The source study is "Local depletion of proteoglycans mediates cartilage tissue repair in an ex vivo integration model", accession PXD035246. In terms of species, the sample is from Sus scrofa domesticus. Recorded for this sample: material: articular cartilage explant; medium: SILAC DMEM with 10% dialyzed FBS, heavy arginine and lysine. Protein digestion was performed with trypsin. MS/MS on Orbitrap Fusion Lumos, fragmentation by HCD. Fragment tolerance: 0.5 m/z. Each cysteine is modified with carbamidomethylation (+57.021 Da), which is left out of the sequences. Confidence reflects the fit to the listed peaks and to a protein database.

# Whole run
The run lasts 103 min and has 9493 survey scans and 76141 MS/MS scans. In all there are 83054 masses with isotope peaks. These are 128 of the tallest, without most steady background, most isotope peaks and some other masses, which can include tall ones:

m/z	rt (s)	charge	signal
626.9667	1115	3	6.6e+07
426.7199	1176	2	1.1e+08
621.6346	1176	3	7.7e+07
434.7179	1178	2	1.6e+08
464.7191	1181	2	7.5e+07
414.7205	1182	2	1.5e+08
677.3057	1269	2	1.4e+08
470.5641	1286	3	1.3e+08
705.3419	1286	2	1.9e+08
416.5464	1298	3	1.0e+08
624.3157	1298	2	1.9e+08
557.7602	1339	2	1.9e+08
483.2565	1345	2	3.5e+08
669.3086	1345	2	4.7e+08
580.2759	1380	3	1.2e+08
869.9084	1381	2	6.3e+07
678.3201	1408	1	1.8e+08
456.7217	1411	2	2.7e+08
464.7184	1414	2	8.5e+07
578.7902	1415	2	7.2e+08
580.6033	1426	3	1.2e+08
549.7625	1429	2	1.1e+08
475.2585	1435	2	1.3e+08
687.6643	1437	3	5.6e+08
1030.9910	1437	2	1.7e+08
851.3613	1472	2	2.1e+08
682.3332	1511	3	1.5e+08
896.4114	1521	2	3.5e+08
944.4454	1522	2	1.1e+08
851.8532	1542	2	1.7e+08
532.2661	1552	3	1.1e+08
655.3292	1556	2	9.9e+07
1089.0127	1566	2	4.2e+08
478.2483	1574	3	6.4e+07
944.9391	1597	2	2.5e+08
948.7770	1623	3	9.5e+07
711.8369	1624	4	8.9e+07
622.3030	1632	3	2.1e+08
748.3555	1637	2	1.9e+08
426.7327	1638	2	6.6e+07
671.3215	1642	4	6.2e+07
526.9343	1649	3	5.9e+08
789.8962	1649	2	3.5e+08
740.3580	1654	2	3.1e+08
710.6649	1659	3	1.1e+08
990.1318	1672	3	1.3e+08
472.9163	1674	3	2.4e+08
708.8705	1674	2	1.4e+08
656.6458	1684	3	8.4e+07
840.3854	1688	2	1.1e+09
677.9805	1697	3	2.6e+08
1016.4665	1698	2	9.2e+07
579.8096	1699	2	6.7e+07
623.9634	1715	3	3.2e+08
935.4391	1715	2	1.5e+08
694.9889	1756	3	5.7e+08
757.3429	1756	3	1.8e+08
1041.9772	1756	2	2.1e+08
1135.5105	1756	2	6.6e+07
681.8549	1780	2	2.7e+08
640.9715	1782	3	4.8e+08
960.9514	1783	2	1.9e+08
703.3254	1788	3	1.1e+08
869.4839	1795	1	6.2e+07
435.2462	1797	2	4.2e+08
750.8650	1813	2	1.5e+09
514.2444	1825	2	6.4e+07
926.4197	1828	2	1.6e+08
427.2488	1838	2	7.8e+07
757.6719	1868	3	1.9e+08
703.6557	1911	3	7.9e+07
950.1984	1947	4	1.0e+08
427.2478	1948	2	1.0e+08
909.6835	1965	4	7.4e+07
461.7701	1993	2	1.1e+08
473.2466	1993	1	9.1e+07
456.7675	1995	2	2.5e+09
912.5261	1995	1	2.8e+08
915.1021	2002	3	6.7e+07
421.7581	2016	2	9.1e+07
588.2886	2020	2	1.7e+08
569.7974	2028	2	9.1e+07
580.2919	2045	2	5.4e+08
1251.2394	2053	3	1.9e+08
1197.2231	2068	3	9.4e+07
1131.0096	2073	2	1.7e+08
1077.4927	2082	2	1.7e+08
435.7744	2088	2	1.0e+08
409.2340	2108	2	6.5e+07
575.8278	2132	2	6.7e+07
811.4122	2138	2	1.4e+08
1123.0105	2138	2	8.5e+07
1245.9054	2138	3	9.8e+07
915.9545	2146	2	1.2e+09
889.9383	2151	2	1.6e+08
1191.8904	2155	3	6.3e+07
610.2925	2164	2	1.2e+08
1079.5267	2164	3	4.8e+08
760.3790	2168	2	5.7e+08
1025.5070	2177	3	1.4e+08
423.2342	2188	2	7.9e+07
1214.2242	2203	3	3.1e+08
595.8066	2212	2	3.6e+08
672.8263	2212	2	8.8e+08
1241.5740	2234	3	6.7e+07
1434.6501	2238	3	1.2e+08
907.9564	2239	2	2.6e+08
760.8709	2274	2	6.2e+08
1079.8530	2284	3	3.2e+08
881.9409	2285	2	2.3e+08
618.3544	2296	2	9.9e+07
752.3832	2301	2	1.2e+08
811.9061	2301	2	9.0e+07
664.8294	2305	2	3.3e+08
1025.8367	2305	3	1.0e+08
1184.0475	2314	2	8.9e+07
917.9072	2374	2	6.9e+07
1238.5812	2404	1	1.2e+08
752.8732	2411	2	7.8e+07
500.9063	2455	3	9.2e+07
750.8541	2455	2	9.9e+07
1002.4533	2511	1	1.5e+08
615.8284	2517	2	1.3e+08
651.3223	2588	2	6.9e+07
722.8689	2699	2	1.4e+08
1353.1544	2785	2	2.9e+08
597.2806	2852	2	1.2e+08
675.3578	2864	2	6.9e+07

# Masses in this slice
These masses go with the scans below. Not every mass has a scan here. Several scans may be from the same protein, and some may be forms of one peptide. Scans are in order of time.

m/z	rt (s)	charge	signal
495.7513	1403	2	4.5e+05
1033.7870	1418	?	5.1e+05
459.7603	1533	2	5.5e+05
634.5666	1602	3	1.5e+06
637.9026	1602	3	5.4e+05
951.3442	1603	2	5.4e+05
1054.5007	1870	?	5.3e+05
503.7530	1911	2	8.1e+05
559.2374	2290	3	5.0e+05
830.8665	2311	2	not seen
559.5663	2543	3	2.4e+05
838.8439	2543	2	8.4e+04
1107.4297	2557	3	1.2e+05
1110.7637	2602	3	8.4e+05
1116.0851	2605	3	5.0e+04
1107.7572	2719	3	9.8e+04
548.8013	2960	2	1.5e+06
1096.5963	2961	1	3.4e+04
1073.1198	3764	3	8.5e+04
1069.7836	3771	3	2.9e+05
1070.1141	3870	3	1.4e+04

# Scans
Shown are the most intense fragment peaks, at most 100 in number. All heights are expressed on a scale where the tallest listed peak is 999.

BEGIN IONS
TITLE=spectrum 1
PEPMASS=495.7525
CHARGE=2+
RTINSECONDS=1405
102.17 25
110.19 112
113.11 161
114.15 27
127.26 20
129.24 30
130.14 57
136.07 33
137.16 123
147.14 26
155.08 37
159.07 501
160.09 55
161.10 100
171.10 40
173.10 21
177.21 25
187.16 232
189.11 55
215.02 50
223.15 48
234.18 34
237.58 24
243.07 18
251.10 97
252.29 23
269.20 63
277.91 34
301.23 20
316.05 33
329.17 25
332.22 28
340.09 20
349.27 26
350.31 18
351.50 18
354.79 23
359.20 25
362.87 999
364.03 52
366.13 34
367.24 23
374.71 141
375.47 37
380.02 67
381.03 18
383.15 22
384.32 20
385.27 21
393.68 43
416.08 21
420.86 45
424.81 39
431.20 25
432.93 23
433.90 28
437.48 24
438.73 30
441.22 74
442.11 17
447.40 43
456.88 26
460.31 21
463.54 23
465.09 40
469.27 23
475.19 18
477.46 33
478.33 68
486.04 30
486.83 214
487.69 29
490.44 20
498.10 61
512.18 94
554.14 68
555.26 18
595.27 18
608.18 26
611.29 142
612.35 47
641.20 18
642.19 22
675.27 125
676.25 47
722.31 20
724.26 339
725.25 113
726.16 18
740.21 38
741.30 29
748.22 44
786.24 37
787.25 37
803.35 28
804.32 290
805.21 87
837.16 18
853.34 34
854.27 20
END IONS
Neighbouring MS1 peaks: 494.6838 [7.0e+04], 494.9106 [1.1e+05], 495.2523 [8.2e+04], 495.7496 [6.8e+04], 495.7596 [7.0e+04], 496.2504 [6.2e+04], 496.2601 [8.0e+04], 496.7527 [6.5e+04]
Matched peaks: 136.07 = imm Y, 137.16 = y1-18, 155.08 = y1, 159.07 = a2, 187.16 = b2, 251.10 = y2-18, 269.20 = y2, 316.05 = b3, 340.09 = y3, 441.22 = y4, 442.11 = y4 13C, 486.83 = precursor-18^2+, 512.18 = y5, 675.27 = y6, 676.25 = y6 13C, 722.31 = b7, 804.32 = y7, 805.21 = y7 13C
Assignment: SVEYATANK(+8) - 99%
From: Thrombospondin-1 (THBS1, A0A8D1EM25)

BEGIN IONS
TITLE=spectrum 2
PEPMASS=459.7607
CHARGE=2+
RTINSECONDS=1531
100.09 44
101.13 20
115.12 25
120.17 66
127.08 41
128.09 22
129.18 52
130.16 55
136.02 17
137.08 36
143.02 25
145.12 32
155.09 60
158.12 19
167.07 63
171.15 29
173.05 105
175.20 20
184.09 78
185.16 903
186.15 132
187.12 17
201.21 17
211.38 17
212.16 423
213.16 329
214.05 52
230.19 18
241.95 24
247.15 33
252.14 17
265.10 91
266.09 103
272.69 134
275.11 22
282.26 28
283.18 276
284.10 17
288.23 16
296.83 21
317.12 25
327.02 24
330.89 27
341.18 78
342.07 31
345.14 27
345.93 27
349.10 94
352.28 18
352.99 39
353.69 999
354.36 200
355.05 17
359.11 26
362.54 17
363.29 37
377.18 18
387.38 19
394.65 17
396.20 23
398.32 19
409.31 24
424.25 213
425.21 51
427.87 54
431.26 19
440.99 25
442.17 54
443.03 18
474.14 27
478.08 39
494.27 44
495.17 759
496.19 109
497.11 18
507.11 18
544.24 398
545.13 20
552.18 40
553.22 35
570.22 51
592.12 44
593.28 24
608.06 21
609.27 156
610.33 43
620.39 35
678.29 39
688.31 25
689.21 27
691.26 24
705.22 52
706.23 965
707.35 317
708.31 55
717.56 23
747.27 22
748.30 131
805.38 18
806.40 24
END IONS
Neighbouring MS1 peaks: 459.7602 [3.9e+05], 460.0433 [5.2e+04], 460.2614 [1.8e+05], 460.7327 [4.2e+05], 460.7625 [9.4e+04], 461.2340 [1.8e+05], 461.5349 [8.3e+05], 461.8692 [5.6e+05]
Matched peaks: 137.08 = y1-18, 155.09 = y1, 185.16 = a2, 265.10 = y2-18, 266.09 = y2-17, 282.26 = a3, 283.18 = y2, 353.69 = y6^2+, 424.25 = b4, 425.21 = b4 13C, 495.17 = y4, 496.19 = y4 13C, 609.27 = y5, 610.33 = y5 13C, 688.31 = y6-18, 706.23 = y6, 707.35 = y6 13C
Assignment: LVPNPDQK(+8) - 99%
From: Thrombospondin-1 (THBS1, A0A8D1EM25)

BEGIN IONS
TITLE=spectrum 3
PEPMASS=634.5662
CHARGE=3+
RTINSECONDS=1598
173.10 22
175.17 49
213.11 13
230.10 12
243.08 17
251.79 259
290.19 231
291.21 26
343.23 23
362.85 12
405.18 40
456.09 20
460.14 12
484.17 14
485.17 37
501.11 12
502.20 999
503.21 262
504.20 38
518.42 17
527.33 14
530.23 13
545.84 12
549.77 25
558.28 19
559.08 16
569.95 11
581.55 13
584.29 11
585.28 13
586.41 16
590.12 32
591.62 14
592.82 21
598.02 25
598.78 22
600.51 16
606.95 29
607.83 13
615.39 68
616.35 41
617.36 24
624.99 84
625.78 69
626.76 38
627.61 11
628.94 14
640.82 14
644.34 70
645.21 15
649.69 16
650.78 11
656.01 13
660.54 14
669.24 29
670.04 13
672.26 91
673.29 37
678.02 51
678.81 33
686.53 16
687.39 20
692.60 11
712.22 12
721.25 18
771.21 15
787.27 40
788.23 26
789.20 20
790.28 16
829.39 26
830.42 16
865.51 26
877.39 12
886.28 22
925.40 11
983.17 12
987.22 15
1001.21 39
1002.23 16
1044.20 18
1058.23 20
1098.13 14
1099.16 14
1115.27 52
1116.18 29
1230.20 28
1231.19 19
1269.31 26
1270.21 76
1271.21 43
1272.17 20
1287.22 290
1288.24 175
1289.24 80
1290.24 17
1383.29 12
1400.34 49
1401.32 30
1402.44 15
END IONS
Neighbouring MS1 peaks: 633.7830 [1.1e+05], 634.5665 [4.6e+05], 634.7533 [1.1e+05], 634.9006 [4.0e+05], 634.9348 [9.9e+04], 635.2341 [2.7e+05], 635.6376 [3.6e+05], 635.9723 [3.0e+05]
Matched peaks: 173.10 = b2, 175.17 = y1, 251.79 = y4^2+, 290.19 = y2, 405.18 = y3, 485.17 = y4-17, 502.20 = y4, 503.21 = y4 13C, 644.34 = b12^2+, 672.26 = y6, 673.29 = y6 13C, 787.27 = y7, 788.23 = y7 13C, 865.51 = y15^2+, 886.28 = b8, 1001.21 = b9, 1002.23 = b9 13C, 1115.27 = b10, 1116.18 = b10 13C, 1230.20 = b11, 1231.19 = b11 13C, 1269.31 = b12-18, 1287.22 = b12, 1288.24 = b12 13C, 1400.34 = b13, 1401.32 = b13 13C
Assignment: GDACDHDDDNDGIPDDR - 99%
From: Thrombospondin-1 (THBS1, A0A8D1EM25)

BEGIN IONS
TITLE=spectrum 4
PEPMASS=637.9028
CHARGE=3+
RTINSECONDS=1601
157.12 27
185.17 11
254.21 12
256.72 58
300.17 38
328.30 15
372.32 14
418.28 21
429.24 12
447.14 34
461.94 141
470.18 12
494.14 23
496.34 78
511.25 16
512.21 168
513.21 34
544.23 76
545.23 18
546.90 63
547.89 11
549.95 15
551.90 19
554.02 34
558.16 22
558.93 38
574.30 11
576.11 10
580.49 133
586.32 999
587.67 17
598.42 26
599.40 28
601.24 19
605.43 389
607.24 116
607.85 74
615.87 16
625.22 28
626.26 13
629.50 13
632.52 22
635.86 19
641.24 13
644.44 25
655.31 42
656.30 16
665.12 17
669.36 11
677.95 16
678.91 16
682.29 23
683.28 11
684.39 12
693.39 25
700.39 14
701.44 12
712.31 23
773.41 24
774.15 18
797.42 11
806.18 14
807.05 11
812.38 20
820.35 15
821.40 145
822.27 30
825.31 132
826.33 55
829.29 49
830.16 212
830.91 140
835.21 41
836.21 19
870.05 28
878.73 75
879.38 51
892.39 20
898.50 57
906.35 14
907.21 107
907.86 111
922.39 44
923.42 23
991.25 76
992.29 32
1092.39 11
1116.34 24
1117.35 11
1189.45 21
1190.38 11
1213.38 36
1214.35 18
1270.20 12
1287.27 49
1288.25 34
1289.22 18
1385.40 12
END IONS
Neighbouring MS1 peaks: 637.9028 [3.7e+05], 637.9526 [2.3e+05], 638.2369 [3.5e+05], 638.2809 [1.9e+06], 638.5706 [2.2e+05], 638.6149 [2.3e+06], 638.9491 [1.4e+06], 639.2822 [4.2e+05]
Relative to scan 3, the neutral mass is about 10.01 Da heavier. Recurring here: that scan's b12 and b12^2+. Shifted by that mass, divided by the ion's charge: that scan's y2 to 300.17, y4 to 512.21, y4^2+ to 256.72, y6 to 682.29.
Matched peaks: 256.72 = y4^2+, 300.17 = y2, 494.14 = y4-18, 512.21 = y4, 513.21 = y4 13C, 558.16 = b10^2+, 580.49 = y15^3+, 625.22 = y5, 626.26 = y5 13C, 644.44 = b12^2+, 682.29 = y6, 683.28 = y6 13C, 1213.38 = b11-17, 1214.35 = b11-17 13C, 1287.27 = b12, 1288.25 = b12 13C
Assignment: GDACDHDDDNDGIPDDR(+10) - 99%
From: Thrombospondin-1 (THBS1, A0A8D1EM25)

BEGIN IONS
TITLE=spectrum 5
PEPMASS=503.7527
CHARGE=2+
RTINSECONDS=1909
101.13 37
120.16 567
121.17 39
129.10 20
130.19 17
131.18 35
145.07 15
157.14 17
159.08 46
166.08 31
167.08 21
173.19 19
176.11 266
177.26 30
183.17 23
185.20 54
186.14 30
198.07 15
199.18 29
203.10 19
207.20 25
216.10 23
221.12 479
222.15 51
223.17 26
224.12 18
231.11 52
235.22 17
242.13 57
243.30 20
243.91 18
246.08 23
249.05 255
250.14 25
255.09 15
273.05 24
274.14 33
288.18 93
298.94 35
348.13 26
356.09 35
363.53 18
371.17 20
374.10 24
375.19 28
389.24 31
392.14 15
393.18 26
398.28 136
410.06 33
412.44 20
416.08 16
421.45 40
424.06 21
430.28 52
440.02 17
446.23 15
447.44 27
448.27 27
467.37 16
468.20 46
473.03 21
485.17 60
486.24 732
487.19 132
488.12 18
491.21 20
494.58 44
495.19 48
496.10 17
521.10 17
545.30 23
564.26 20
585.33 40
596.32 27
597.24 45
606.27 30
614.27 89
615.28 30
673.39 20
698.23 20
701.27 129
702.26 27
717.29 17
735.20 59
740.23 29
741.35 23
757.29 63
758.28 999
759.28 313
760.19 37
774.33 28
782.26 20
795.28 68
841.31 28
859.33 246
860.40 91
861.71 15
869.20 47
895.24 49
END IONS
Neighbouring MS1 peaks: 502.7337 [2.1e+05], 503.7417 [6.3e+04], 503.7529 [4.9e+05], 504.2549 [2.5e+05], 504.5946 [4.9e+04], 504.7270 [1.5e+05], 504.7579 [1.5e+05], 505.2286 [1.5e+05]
Matched peaks: 185.20 = y1, 221.12 = a2, 231.11 = b2-18, 242.13 = y2, 249.05 = b2, 288.18 = b3-18, 375.19 = b4-18, 389.24 = y3, 393.18 = b4, 486.24 = y4, 487.19 = y4 13C, 597.24 = y5-17, 614.27 = y5, 615.28 = y5 13C, 701.27 = y6, 702.26 = y6 13C, 758.28 = y7, 759.28 = y7 13C, 859.33 = y8, 860.40 = y8 13C
Assignment: FTGSQPFGR(+10) - 99%
From: Thrombospondin-1 (THBS1, A0A8D1EM25)

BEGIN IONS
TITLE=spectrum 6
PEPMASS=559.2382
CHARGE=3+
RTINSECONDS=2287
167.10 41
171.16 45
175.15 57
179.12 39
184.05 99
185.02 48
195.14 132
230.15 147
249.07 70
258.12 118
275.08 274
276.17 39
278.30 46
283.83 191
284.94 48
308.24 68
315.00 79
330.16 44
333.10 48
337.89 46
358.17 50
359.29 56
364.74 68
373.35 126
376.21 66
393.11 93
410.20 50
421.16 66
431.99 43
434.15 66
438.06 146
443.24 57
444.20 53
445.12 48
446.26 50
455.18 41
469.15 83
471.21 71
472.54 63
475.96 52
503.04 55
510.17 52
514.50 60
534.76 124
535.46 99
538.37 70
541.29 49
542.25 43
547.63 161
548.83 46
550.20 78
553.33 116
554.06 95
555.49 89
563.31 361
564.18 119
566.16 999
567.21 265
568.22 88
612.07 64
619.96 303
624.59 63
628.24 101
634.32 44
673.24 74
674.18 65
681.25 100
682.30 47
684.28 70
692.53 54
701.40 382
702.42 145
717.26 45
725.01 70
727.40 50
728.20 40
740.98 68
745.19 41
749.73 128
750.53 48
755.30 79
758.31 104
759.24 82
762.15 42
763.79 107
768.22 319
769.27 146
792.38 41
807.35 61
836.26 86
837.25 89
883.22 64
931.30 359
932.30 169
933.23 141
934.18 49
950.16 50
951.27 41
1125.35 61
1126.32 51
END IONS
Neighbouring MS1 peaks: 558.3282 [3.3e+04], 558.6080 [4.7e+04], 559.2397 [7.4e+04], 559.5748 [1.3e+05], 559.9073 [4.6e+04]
Matched peaks: 175.15 = y1, 275.08 = b2, 283.83 = y4^2+, 373.35 = b6^2+, 438.06 = b3, 469.15 = y3, 534.76 = y8^2+, 553.33 = precursor-18^3+, 555.49 = b9^2+, 563.31 = y9^2+, 566.16 = y4, 567.21 = y4 13C, 619.96 = y10^2+, 681.25 = y5, 682.30 = y5 13C, 701.40 = y11^2+, 745.19 = b6, 749.73 = y12-17^2+ or y12-18^2+, 758.31 = y12^2+, 768.22 = y6, 769.27 = y6 13C, 931.30 = y7, 932.30 = y7 13C, 1125.35 = y9, 1126.32 = y9 13C
Assignment: CNYLGHYSDPMYR - 99%
From: Thrombospondin-1 (THBS1, A0A8D1EM25)

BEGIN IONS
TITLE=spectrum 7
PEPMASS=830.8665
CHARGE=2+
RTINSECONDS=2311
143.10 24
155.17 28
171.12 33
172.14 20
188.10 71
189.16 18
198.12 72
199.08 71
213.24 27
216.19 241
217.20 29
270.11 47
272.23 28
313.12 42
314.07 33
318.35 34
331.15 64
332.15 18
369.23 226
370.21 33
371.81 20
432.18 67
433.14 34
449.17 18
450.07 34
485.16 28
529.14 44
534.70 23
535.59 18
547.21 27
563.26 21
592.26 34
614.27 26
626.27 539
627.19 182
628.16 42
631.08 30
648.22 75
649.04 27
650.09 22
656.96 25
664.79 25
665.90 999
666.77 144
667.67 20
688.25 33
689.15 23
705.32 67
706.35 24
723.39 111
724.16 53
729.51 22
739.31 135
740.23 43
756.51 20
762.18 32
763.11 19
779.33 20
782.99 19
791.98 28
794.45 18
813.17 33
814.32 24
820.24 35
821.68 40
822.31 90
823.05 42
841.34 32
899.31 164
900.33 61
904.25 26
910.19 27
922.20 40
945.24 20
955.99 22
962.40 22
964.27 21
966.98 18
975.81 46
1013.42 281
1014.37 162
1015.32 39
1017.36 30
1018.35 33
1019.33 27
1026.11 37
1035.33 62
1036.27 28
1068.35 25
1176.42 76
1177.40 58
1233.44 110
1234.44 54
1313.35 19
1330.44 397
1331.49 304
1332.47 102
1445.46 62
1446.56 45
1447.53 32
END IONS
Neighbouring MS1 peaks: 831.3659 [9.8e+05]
Matched peaks: 188.10 = a2, 198.12 = b2-18, 216.19 = b2, 272.23 = y2, 313.12 = b3-18, 331.15 = b3, 369.23 = y3, 370.21 = y3 13C, 485.16 = b5, 529.14 = y4, 626.27 = y5, 627.19 = y5 13C, 631.08 = b6-17, 648.22 = b6, 649.04 = b6 13C, 665.90 = y11^2+, 723.39 = y12^2+, 739.31 = y6, 740.23 = y6 13C, 762.18 = b7, 763.11 = b7 13C, 899.31 = y7, 900.33 = y7 13C, 904.25 = b8-18, 922.20 = b8, 1013.42 = y8, 1014.37 = y8 13C, 1017.36 = b9-18, 1018.35 = b9-17, 1035.33 = b9, 1036.27 = b9 13C, 1176.42 = y9, 1177.40 = y9 13C, 1233.44 = y10, 1234.44 = y10 13C, 1330.44 = y11, 1331.49 = y11 13C
Assignment: NTDPGYNCLPCPPR - 99%
From: Thrombospondin-1 (THBS1, A0A8D1EM25)

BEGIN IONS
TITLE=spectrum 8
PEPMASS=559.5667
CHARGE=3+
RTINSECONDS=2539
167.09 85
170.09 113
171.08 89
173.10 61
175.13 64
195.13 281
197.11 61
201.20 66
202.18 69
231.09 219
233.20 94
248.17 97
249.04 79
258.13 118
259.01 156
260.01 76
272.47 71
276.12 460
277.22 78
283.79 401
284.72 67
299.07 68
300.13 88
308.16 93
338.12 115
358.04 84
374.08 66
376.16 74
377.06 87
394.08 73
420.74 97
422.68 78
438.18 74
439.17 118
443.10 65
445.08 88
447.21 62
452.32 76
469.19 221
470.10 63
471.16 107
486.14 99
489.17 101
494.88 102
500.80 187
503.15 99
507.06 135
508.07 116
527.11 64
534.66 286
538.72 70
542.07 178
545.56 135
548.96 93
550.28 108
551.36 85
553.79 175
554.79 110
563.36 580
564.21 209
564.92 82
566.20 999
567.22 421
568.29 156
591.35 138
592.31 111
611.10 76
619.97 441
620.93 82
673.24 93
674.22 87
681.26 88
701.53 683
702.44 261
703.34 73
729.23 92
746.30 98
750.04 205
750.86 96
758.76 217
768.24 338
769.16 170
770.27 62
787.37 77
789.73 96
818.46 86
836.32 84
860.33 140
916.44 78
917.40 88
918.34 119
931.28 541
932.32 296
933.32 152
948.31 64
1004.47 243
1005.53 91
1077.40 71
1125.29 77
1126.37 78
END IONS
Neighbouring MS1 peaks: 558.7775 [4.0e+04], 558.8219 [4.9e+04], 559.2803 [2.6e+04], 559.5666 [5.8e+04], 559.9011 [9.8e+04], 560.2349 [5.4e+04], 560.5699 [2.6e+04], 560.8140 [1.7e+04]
Relative to scan 6, the neutral mass is about 0.99 Da heavier. Recurring here: that scan's y6, y7, y8^2+, y9, y9^2+, y10^2+, y11^2+ and y12^2+.
Matched peaks: 175.13 = y1, 259.01 = b2-17, 276.12 = b2, 283.79 = y4^2+, 338.12 = y2, 439.17 = b3, 469.19 = y3, 470.10 = y3 13C, 534.66 = y8^2+, 553.79 = precursor-18^3+, 563.36 = y9^2+, 566.20 = y4, 567.22 = y4 13C, 619.97 = y10^2+, 681.26 = y5, 701.53 = y11^2+, 746.30 = b6, 758.76 = y12^2+, 768.24 = y6, 769.16 = y6 13C, 931.28 = y7, 932.32 = y7 13C, 1125.29 = y9
Assignment: CN(deam)YLGHYSDPMYR - 99%
From: Thrombospondin-1 (THBS1, A0A8D1EM25)

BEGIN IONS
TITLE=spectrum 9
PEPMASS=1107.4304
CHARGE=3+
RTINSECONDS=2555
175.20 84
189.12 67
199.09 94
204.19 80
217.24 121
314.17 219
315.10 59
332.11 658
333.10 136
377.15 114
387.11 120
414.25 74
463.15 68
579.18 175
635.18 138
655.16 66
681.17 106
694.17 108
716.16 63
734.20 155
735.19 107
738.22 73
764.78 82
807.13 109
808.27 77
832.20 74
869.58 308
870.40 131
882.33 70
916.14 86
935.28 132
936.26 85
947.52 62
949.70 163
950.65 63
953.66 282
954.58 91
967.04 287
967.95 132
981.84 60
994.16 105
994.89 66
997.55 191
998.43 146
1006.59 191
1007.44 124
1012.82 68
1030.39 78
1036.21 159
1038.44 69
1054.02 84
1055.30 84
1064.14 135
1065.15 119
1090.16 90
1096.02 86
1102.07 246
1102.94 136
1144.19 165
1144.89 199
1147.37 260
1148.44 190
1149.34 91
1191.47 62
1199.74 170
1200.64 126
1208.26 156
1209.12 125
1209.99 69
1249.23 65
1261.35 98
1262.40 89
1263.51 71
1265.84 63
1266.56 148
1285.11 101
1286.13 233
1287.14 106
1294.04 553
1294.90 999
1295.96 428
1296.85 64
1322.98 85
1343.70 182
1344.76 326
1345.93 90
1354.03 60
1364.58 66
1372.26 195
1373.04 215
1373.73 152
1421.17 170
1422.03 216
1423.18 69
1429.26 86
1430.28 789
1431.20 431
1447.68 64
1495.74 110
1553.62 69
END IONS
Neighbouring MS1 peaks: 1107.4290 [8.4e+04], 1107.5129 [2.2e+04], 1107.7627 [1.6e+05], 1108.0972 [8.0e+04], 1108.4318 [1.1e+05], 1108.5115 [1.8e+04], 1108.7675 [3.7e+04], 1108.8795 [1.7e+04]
Matched peaks: 175.20 = y1, 199.09 = b2-18, 332.11 = b3, 377.15 = y3, 463.15 = b4, 579.18 = y5, 635.18 = b6, 694.17 = y6, 716.16 = b7-18, 734.20 = b7, 807.13 = y7, 869.58 = y15^2+, 935.28 = y8, 936.26 = y8 13C, 949.70 = y16^2+, 1006.59 = y17^2+, 1030.39 = b18^2+, 1064.14 = y18^2+, 1144.19 = y19^2+, 1147.37 = y10, 1148.44 = y10 13C, 1208.26 = y20^2+, 1261.35 = y11, 1262.40 = y11 13C, 1265.84 = y21^2+, 1285.11 = y22-18^2+, 1294.04 = y22^2+, 1343.70 = y23^2+, 1372.26 = y24^2+
Assignment: DTDMDGVGDQCDNCPLEHNPDQLDSDSDR - 99%
From: Thrombospondin-1 (THBS1, A0A8D1EM25)

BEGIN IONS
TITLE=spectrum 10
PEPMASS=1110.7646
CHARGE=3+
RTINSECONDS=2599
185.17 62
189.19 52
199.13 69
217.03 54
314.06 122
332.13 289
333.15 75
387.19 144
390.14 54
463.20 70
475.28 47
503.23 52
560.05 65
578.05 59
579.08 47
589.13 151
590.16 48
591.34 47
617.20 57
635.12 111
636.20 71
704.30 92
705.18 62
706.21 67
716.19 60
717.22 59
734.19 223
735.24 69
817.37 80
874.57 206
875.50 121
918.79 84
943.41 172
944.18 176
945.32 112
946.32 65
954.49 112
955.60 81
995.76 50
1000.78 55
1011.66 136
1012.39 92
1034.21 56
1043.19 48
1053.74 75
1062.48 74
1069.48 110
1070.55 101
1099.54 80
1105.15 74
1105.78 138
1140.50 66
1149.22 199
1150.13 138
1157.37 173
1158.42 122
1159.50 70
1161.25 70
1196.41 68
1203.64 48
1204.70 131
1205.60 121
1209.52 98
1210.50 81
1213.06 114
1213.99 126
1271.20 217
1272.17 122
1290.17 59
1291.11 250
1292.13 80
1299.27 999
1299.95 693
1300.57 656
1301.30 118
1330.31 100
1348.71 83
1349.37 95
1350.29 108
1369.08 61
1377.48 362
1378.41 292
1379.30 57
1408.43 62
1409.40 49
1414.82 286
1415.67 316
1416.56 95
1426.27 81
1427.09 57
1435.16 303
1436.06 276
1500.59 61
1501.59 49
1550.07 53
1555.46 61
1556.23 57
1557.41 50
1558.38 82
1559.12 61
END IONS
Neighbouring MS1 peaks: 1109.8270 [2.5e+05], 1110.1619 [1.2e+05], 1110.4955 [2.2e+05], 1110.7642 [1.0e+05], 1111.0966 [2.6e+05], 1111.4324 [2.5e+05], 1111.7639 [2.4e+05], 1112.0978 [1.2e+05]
Compared with scan 9, this peptide measures about 10.00 Da heavier. Shared peaks include that scan's b3, b4, b6 and b7. Moved by the same mass: that scan's y1 to 185.17, y3 to 387.19, y5 to 589.13, y6 to 704.30, y7 to 817.37.
Matched peaks: 185.17 = y1, 217.03 = b2, 314.06 = b3-18, 332.13 = b3, 387.19 = y3, 463.20 = b4, 560.05 = b5-18, 578.05 = b5, 589.13 = y5, 590.16 = y5 13C, 617.20 = b6-18, 635.12 = b6, 704.30 = y6, 716.19 = b7-18, 734.19 = b7, 735.24 = b7 13C, 817.37 = y7, 874.57 = y15^2+, 954.49 = y16^2+, 1011.66 = y17^2+, 1034.21 = b10, 1149.22 = y19^2+, 1157.37 = y10, 1158.42 = y10 13C, 1213.06 = y20^2+, 1299.27 = y22^2+, 1348.71 = y23^2+, 1377.48 = y24^2+, 1408.43 = y12, 1409.40 = y12 13C, 1414.82 = b25^2+
Assignment: DTDMDGVGDQCDNCPLEHNPDQLDSDSDR(+10) - 99%
From: Thrombospondin-1 (THBS1, A0A8D1EM25)

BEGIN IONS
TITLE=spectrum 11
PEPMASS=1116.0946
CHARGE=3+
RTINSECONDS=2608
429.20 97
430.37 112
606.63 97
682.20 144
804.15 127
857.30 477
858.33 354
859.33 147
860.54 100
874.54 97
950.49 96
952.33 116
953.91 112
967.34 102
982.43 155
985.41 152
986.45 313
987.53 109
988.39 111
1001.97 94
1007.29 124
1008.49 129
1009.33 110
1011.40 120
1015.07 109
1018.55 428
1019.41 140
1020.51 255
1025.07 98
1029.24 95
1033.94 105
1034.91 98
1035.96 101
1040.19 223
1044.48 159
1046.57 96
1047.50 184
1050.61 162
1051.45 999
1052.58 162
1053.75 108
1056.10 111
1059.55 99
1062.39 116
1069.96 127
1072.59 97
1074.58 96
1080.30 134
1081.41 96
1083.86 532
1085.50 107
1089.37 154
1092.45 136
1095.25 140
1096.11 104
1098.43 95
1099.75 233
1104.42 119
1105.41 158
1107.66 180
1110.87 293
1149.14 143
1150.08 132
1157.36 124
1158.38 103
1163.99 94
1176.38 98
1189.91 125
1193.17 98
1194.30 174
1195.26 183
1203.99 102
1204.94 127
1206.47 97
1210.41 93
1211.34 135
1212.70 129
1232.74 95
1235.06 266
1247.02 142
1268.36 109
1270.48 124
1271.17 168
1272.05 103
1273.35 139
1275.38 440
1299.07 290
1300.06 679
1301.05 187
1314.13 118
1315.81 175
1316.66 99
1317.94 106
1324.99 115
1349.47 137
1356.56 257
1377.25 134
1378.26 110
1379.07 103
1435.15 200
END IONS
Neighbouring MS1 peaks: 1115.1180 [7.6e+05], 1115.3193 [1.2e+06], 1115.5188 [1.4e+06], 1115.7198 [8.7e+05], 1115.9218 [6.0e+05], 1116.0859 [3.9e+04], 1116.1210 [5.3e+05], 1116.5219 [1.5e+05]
Against scan 10, this peptide measures about 15.99 Da heavier. Recurring here: that scan's y10, y15^2+, y17^2+, y19^2+, y22^2+ and y24^2+.
Matched peaks: 874.54 = y15^2+, 1011.40 = y17^2+, 1149.14 = y19^2+, 1157.36 = y10, 1158.38 = y10 13C, 1210.41 = b11, 1270.48 = y21^2+, 1299.07 = y22^2+, 1377.25 = y24^2+
Assignment: DTDM(ox)DGVGDQCDNCPLEHNPDQLDSDSDR(+10) - 75%; none of these - 25%
From: Thrombospondin-1 (THBS1, A0A8D1EM25), if the peptide is right

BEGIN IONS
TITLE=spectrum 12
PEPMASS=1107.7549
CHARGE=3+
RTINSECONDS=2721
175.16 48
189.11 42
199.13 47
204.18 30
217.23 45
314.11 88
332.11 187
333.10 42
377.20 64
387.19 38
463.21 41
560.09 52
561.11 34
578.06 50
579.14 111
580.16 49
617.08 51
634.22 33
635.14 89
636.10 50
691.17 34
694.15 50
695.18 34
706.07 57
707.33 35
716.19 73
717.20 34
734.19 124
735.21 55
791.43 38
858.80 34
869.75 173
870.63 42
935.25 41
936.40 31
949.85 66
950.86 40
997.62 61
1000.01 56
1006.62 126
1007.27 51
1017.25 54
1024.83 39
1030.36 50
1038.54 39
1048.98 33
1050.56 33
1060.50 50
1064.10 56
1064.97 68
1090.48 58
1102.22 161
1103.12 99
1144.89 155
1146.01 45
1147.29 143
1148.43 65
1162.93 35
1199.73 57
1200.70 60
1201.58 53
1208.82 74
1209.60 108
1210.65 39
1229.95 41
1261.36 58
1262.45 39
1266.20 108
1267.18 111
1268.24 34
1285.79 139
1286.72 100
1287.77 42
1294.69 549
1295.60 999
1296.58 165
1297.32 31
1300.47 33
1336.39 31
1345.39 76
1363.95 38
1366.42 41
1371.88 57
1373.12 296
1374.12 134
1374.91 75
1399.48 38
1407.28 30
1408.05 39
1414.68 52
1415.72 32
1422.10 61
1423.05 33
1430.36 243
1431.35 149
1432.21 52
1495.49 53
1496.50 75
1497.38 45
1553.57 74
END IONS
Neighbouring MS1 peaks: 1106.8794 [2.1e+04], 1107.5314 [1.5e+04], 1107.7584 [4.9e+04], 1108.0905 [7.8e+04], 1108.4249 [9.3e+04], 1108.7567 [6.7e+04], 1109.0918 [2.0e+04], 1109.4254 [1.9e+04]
Compared with scan 9, this peptide measures about 0.97 Da heavier. Shared peaks include scan 9's y5, y6, y8, y10, y15^2+, y16^2+, y17^2+ and y21^2+.
Matched peaks: 175.16 = y1, 314.11 = b3-18, 332.11 = b3, 377.20 = y3, 463.21 = b4, 560.09 = b5-18, 578.06 = b5, 579.14 = y5, 580.16 = y5 13C, 617.08 = b6-18, 635.14 = b6, 694.15 = y6, 716.19 = b7-18, 717.20 = b7-18 13C, 734.19 = b7, 735.21 = b7 13C, 869.75 = y15^2+, 935.25 = y8, 936.40 = y8 13C, 949.85 = y16^2+, 1006.62 = y17^2+, 1017.25 = b10-17, 1030.36 = b18^2+, 1144.89 = y19^2+, 1147.29 = y10, 1148.43 = y10 13C, 1266.20 = y21^2+, 1294.69 = y22^2+, 1399.48 = y12, 1430.36 = y25^2+, 1495.49 = y26^2+
Assignment: DTDMDGVGDQCDNCPLEHN(deam)PDQLDSDSDR - 75%; DTDMDGVGDQCDNCPLEHNPDQ(deam)LDSDSDR - 10%; none of these - 15%
The site of the modification is ambiguous.
From: Thrombospondin-1 (THBS1, A0A8D1EM25)

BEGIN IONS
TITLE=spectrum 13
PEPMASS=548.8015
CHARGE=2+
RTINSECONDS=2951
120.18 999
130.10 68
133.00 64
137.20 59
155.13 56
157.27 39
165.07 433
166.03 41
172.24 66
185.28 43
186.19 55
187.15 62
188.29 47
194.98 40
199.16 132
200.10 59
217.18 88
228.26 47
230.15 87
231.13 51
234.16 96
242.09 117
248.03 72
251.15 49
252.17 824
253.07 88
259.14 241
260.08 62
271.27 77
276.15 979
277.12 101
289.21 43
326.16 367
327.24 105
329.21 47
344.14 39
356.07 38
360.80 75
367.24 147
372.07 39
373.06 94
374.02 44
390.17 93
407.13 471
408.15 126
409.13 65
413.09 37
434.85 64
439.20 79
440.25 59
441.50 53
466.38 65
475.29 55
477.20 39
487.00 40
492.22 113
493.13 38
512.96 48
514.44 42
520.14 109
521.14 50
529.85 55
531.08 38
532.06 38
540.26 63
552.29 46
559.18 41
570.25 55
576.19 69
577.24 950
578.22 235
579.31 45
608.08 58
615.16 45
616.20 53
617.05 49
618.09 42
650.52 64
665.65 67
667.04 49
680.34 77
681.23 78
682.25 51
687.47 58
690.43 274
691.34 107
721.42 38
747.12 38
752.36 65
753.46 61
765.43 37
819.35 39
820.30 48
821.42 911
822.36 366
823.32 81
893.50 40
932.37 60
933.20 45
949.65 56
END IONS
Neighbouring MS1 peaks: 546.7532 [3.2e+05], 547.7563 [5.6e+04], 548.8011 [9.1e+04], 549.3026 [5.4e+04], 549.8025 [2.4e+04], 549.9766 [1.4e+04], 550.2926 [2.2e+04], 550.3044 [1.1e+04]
Matched peaks: 155.13 = y1, 234.16 = y2-18, 248.03 = a2, 252.17 = y2, 259.14 = b2-17, 276.15 = b2, 367.24 = y3, 390.17 = b3-17, 407.13 = b3, 408.15 = b3 13C, 492.22 = a4, 520.14 = b4, 521.14 = b4 13C, 577.24 = y5, 578.22 = y5 13C, 690.43 = y6, 691.34 = y6 13C, 821.42 = y7, 822.36 = y7 13C
Assignment: FQMIPLDPK(+8) - 99%
From: Thrombospondin-1 (THBS1, A0A8D1EM25)

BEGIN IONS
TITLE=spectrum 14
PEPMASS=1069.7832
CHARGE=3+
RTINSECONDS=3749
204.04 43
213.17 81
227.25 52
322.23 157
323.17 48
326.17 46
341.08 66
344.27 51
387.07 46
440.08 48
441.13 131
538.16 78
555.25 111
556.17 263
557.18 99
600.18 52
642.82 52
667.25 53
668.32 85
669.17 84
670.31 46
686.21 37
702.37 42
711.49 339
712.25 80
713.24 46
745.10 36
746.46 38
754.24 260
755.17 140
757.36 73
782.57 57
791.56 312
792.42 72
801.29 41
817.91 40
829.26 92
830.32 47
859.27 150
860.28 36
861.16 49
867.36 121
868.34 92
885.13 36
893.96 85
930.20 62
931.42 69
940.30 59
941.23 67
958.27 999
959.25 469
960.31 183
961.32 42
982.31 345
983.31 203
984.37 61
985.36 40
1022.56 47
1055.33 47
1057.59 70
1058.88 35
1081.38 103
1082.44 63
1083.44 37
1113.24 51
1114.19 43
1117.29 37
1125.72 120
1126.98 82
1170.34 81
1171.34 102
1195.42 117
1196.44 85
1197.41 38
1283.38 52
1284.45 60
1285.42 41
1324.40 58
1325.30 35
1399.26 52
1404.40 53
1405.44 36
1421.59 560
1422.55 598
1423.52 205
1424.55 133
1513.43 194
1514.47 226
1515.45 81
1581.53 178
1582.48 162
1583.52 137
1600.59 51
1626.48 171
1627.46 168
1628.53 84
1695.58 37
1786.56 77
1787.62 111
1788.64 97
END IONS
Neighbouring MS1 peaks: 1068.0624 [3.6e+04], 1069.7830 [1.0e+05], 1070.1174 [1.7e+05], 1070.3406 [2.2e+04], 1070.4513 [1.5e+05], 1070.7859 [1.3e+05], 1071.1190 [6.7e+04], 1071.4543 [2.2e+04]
Matched peaks: 322.23 = y2, 538.16 = y4, 667.25 = y5, 711.49 = y12^2+, 745.10 = b6, 754.24 = y6, 755.17 = y6 13C, 757.36 = b13^2+, 791.56 = y13^2+, 859.27 = b7, 860.28 = b7 13C, 867.36 = y7, 893.96 = b15^2+, 940.30 = b8-18, 941.23 = b8-17, 958.27 = b8, 959.25 = b8 13C, 982.31 = y8, 983.31 = y8 13C, 1055.33 = b9, 1081.38 = y9, 1082.44 = y9 13C, 1125.72 = y19^2+, 1170.34 = b10, 1171.34 = b20^2+, 1195.42 = y10, 1196.44 = y10 13C, 1283.38 = b11, 1324.40 = y11, 1325.30 = y11 13C, 1421.59 = y12, 1422.55 = y12 13C, 1513.43 = b13, 1514.47 = b13 13C, 1581.53 = y13, 1582.48 = y13 13C, 1626.48 = b14, 1627.46 = b14 13C, 1786.56 = b15
Assignment: DDFDHDNVPDIDDICPENVDISETDFR - 99%
From: Thrombospondin-1 (THBS1, A0A8D1EM25)

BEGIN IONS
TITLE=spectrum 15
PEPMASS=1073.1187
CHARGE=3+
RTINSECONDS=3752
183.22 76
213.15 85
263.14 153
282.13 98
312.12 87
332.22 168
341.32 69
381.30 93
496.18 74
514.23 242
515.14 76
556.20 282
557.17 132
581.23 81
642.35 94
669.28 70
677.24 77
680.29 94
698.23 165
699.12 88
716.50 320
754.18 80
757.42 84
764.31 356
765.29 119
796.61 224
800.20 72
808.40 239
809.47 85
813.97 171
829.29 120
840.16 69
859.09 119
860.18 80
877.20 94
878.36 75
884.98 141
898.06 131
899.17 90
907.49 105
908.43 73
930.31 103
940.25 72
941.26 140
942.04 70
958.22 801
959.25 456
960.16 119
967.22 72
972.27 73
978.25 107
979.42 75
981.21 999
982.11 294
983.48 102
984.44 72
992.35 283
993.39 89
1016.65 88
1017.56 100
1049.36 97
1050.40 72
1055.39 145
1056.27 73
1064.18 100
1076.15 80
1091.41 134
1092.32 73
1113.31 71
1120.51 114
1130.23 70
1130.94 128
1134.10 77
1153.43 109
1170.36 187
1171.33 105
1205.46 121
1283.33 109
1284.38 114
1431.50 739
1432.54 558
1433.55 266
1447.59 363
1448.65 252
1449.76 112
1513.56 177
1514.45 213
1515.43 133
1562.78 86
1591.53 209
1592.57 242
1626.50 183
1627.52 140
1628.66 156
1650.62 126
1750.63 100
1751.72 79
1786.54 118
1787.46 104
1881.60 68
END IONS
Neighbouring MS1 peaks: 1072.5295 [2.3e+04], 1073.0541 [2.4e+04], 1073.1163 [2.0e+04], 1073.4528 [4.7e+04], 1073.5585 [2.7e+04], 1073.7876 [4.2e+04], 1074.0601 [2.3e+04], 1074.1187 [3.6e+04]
Compared with scan 14, the neutral mass is about 10.01 Da heavier. Recurring here: scan 14's b8, b9, b10, b11, b13, b13^2+, b14 and b15. Moved by the same mass: scan 14's y2 to 332.22, y5 to 677.24, y6 to 764.31, y7 to 877.20, y8 to 992.35.
Matched peaks: 332.22 = y2, 642.35 = b11^2+, 677.24 = y5, 716.50 = y12^2+, 757.42 = b13^2+, 764.31 = y6, 765.29 = y6 13C, 796.61 = y13^2+, 813.97 = b14^2+, 859.09 = b7, 860.18 = b7 13C, 877.20 = y7, 884.98 = b15-18^2+, 930.31 = a8, 940.25 = b8-18, 941.26 = b8-17, 958.22 = b8, 959.25 = b8 13C, 992.35 = y8, 993.39 = y8 13C, 1055.39 = b9, 1056.27 = b9 13C, 1064.18 = b18^2+, 1091.41 = y9, 1092.32 = y9 13C, 1113.31 = b19^2+, 1130.94 = y19^2+, 1170.36 = b10, 1171.33 = b10 13C, 1205.46 = y10, 1283.33 = b11, 1431.50 = y12, 1432.54 = y12 13C, 1513.56 = b13, 1591.53 = y13, 1592.57 = y13 13C, 1626.50 = b14, 1627.52 = b14 13C, 1786.54 = b15, 1787.46 = b15 13C
Assignment: DDFDHDNVPDIDDICPENVDISETDFR(+10) - 99%
From: Thrombospondin-1 (THBS1, A0A8D1EM25)

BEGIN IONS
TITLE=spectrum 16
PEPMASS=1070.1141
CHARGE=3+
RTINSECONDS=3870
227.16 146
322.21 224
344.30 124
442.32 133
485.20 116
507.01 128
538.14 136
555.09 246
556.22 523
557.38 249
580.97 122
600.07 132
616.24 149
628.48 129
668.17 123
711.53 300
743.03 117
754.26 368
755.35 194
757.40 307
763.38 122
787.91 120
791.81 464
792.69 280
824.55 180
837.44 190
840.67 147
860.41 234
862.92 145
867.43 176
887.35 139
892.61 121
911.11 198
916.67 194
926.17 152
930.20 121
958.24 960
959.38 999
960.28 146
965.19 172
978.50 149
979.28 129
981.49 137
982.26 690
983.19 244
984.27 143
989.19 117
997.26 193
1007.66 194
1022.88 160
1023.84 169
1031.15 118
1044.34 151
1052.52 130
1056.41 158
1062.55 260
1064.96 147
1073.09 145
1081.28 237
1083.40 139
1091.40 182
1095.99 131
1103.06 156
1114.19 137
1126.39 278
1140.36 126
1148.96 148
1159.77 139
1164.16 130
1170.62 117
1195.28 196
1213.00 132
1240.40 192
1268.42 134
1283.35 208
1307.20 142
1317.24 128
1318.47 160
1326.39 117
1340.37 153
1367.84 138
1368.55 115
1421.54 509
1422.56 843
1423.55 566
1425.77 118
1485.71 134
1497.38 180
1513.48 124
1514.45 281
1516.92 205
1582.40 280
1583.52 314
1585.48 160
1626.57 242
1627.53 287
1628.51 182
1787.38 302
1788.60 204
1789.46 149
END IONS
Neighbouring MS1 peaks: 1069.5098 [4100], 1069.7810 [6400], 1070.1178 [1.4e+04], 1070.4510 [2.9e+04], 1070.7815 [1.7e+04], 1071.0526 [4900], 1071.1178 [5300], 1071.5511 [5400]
Matched peaks: 322.21 = y2, 538.14 = y4, 754.26 = y6, 755.35 = y6 13C, 757.40 = b13^2+, 791.81 = y13^2+, 867.43 = y7, 958.24 = b8, 982.26 = y8, 983.19 = y8 13C, 1081.28 = y9, 1126.39 = y19^2+, 1283.35 = b11, 1422.56 = y12, 1423.55 = y12 13C, 1513.48 = b13, 1626.57 = b14, 1627.53 = b14 13C
Assignment: DDFDHDNVPDIDDICPEN(deam)VDISETDFR - 35%; DDFDHDNVPDIDDICPENVDISETDFR with an M+1 precursor - 30%; DDFDHDN(deam)VPDIDDICPENVDISETDFR - 15%; none of these - 20%
From: Thrombospondin-1 (THBS1, A0A8D1EM25), if the peptide is right

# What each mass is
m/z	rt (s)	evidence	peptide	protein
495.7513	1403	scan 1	SVEYATANK(+8)	THBS1
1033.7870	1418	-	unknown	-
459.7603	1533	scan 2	LVPNPDQK(+8)	THBS1
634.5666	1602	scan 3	GDACDHDDDNDGIPDDR	THBS1
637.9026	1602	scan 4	GDACDHDDDNDGIPDDR(+10)	THBS1
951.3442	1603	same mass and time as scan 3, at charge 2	GDACDHDDDNDGIPDDR	THBS1
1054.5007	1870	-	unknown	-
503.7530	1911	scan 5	FTGSQPFGR(+10)	THBS1
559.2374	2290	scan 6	CNYLGHYSDPMYR	THBS1
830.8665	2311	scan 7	NTDPGYNCLPCPPR	THBS1
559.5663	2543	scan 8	CN(deam)YLGHYSDPMYR	THBS1
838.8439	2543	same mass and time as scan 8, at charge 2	CN(deam)YLGHYSDPMYR	THBS1
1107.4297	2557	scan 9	DTDMDGVGDQCDNCPLEHNPDQLDSDSDR	THBS1
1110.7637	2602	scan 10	DTDMDGVGDQCDNCPLEHNPDQLDSDSDR(+10)	THBS1
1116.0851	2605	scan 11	DTDM(ox)DGVGDQCDNCPLEHNPDQLDSDSDR(+10) (uncertain)	THBS1, if the peptide is right
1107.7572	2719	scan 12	DTDMDGVGDQCDNCPLEHN(deam)PDQLDSDSDR (site uncertain)	THBS1
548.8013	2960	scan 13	FQMIPLDPK(+8)	THBS1
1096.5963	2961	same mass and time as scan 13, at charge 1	FQMIPLDPK(+8)	THBS1
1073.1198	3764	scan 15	DDFDHDNVPDIDDICPENVDISETDFR(+10)	THBS1
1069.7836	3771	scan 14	DDFDHDNVPDIDDICPENVDISETDFR	THBS1
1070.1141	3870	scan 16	DDFDHDNVPDIDDICPEN(deam)VDISETDFR (only a guess)	THBS1, if the peptide is right

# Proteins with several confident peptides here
- Scans 1, 2, 3, 4, 5, 6, 7, 8, 9, 10, 12, 13, 14 and 15: 9 peptides of Thrombospondin-1 (THBS1, A0A8D1EM25). These scans cover residues 730-761, 783-795, 943-971, 1011-1027, 1032-1039, 1052-1078 and 1080-1088 of its 1290 residues. Scans 11 and 16 may belong here too.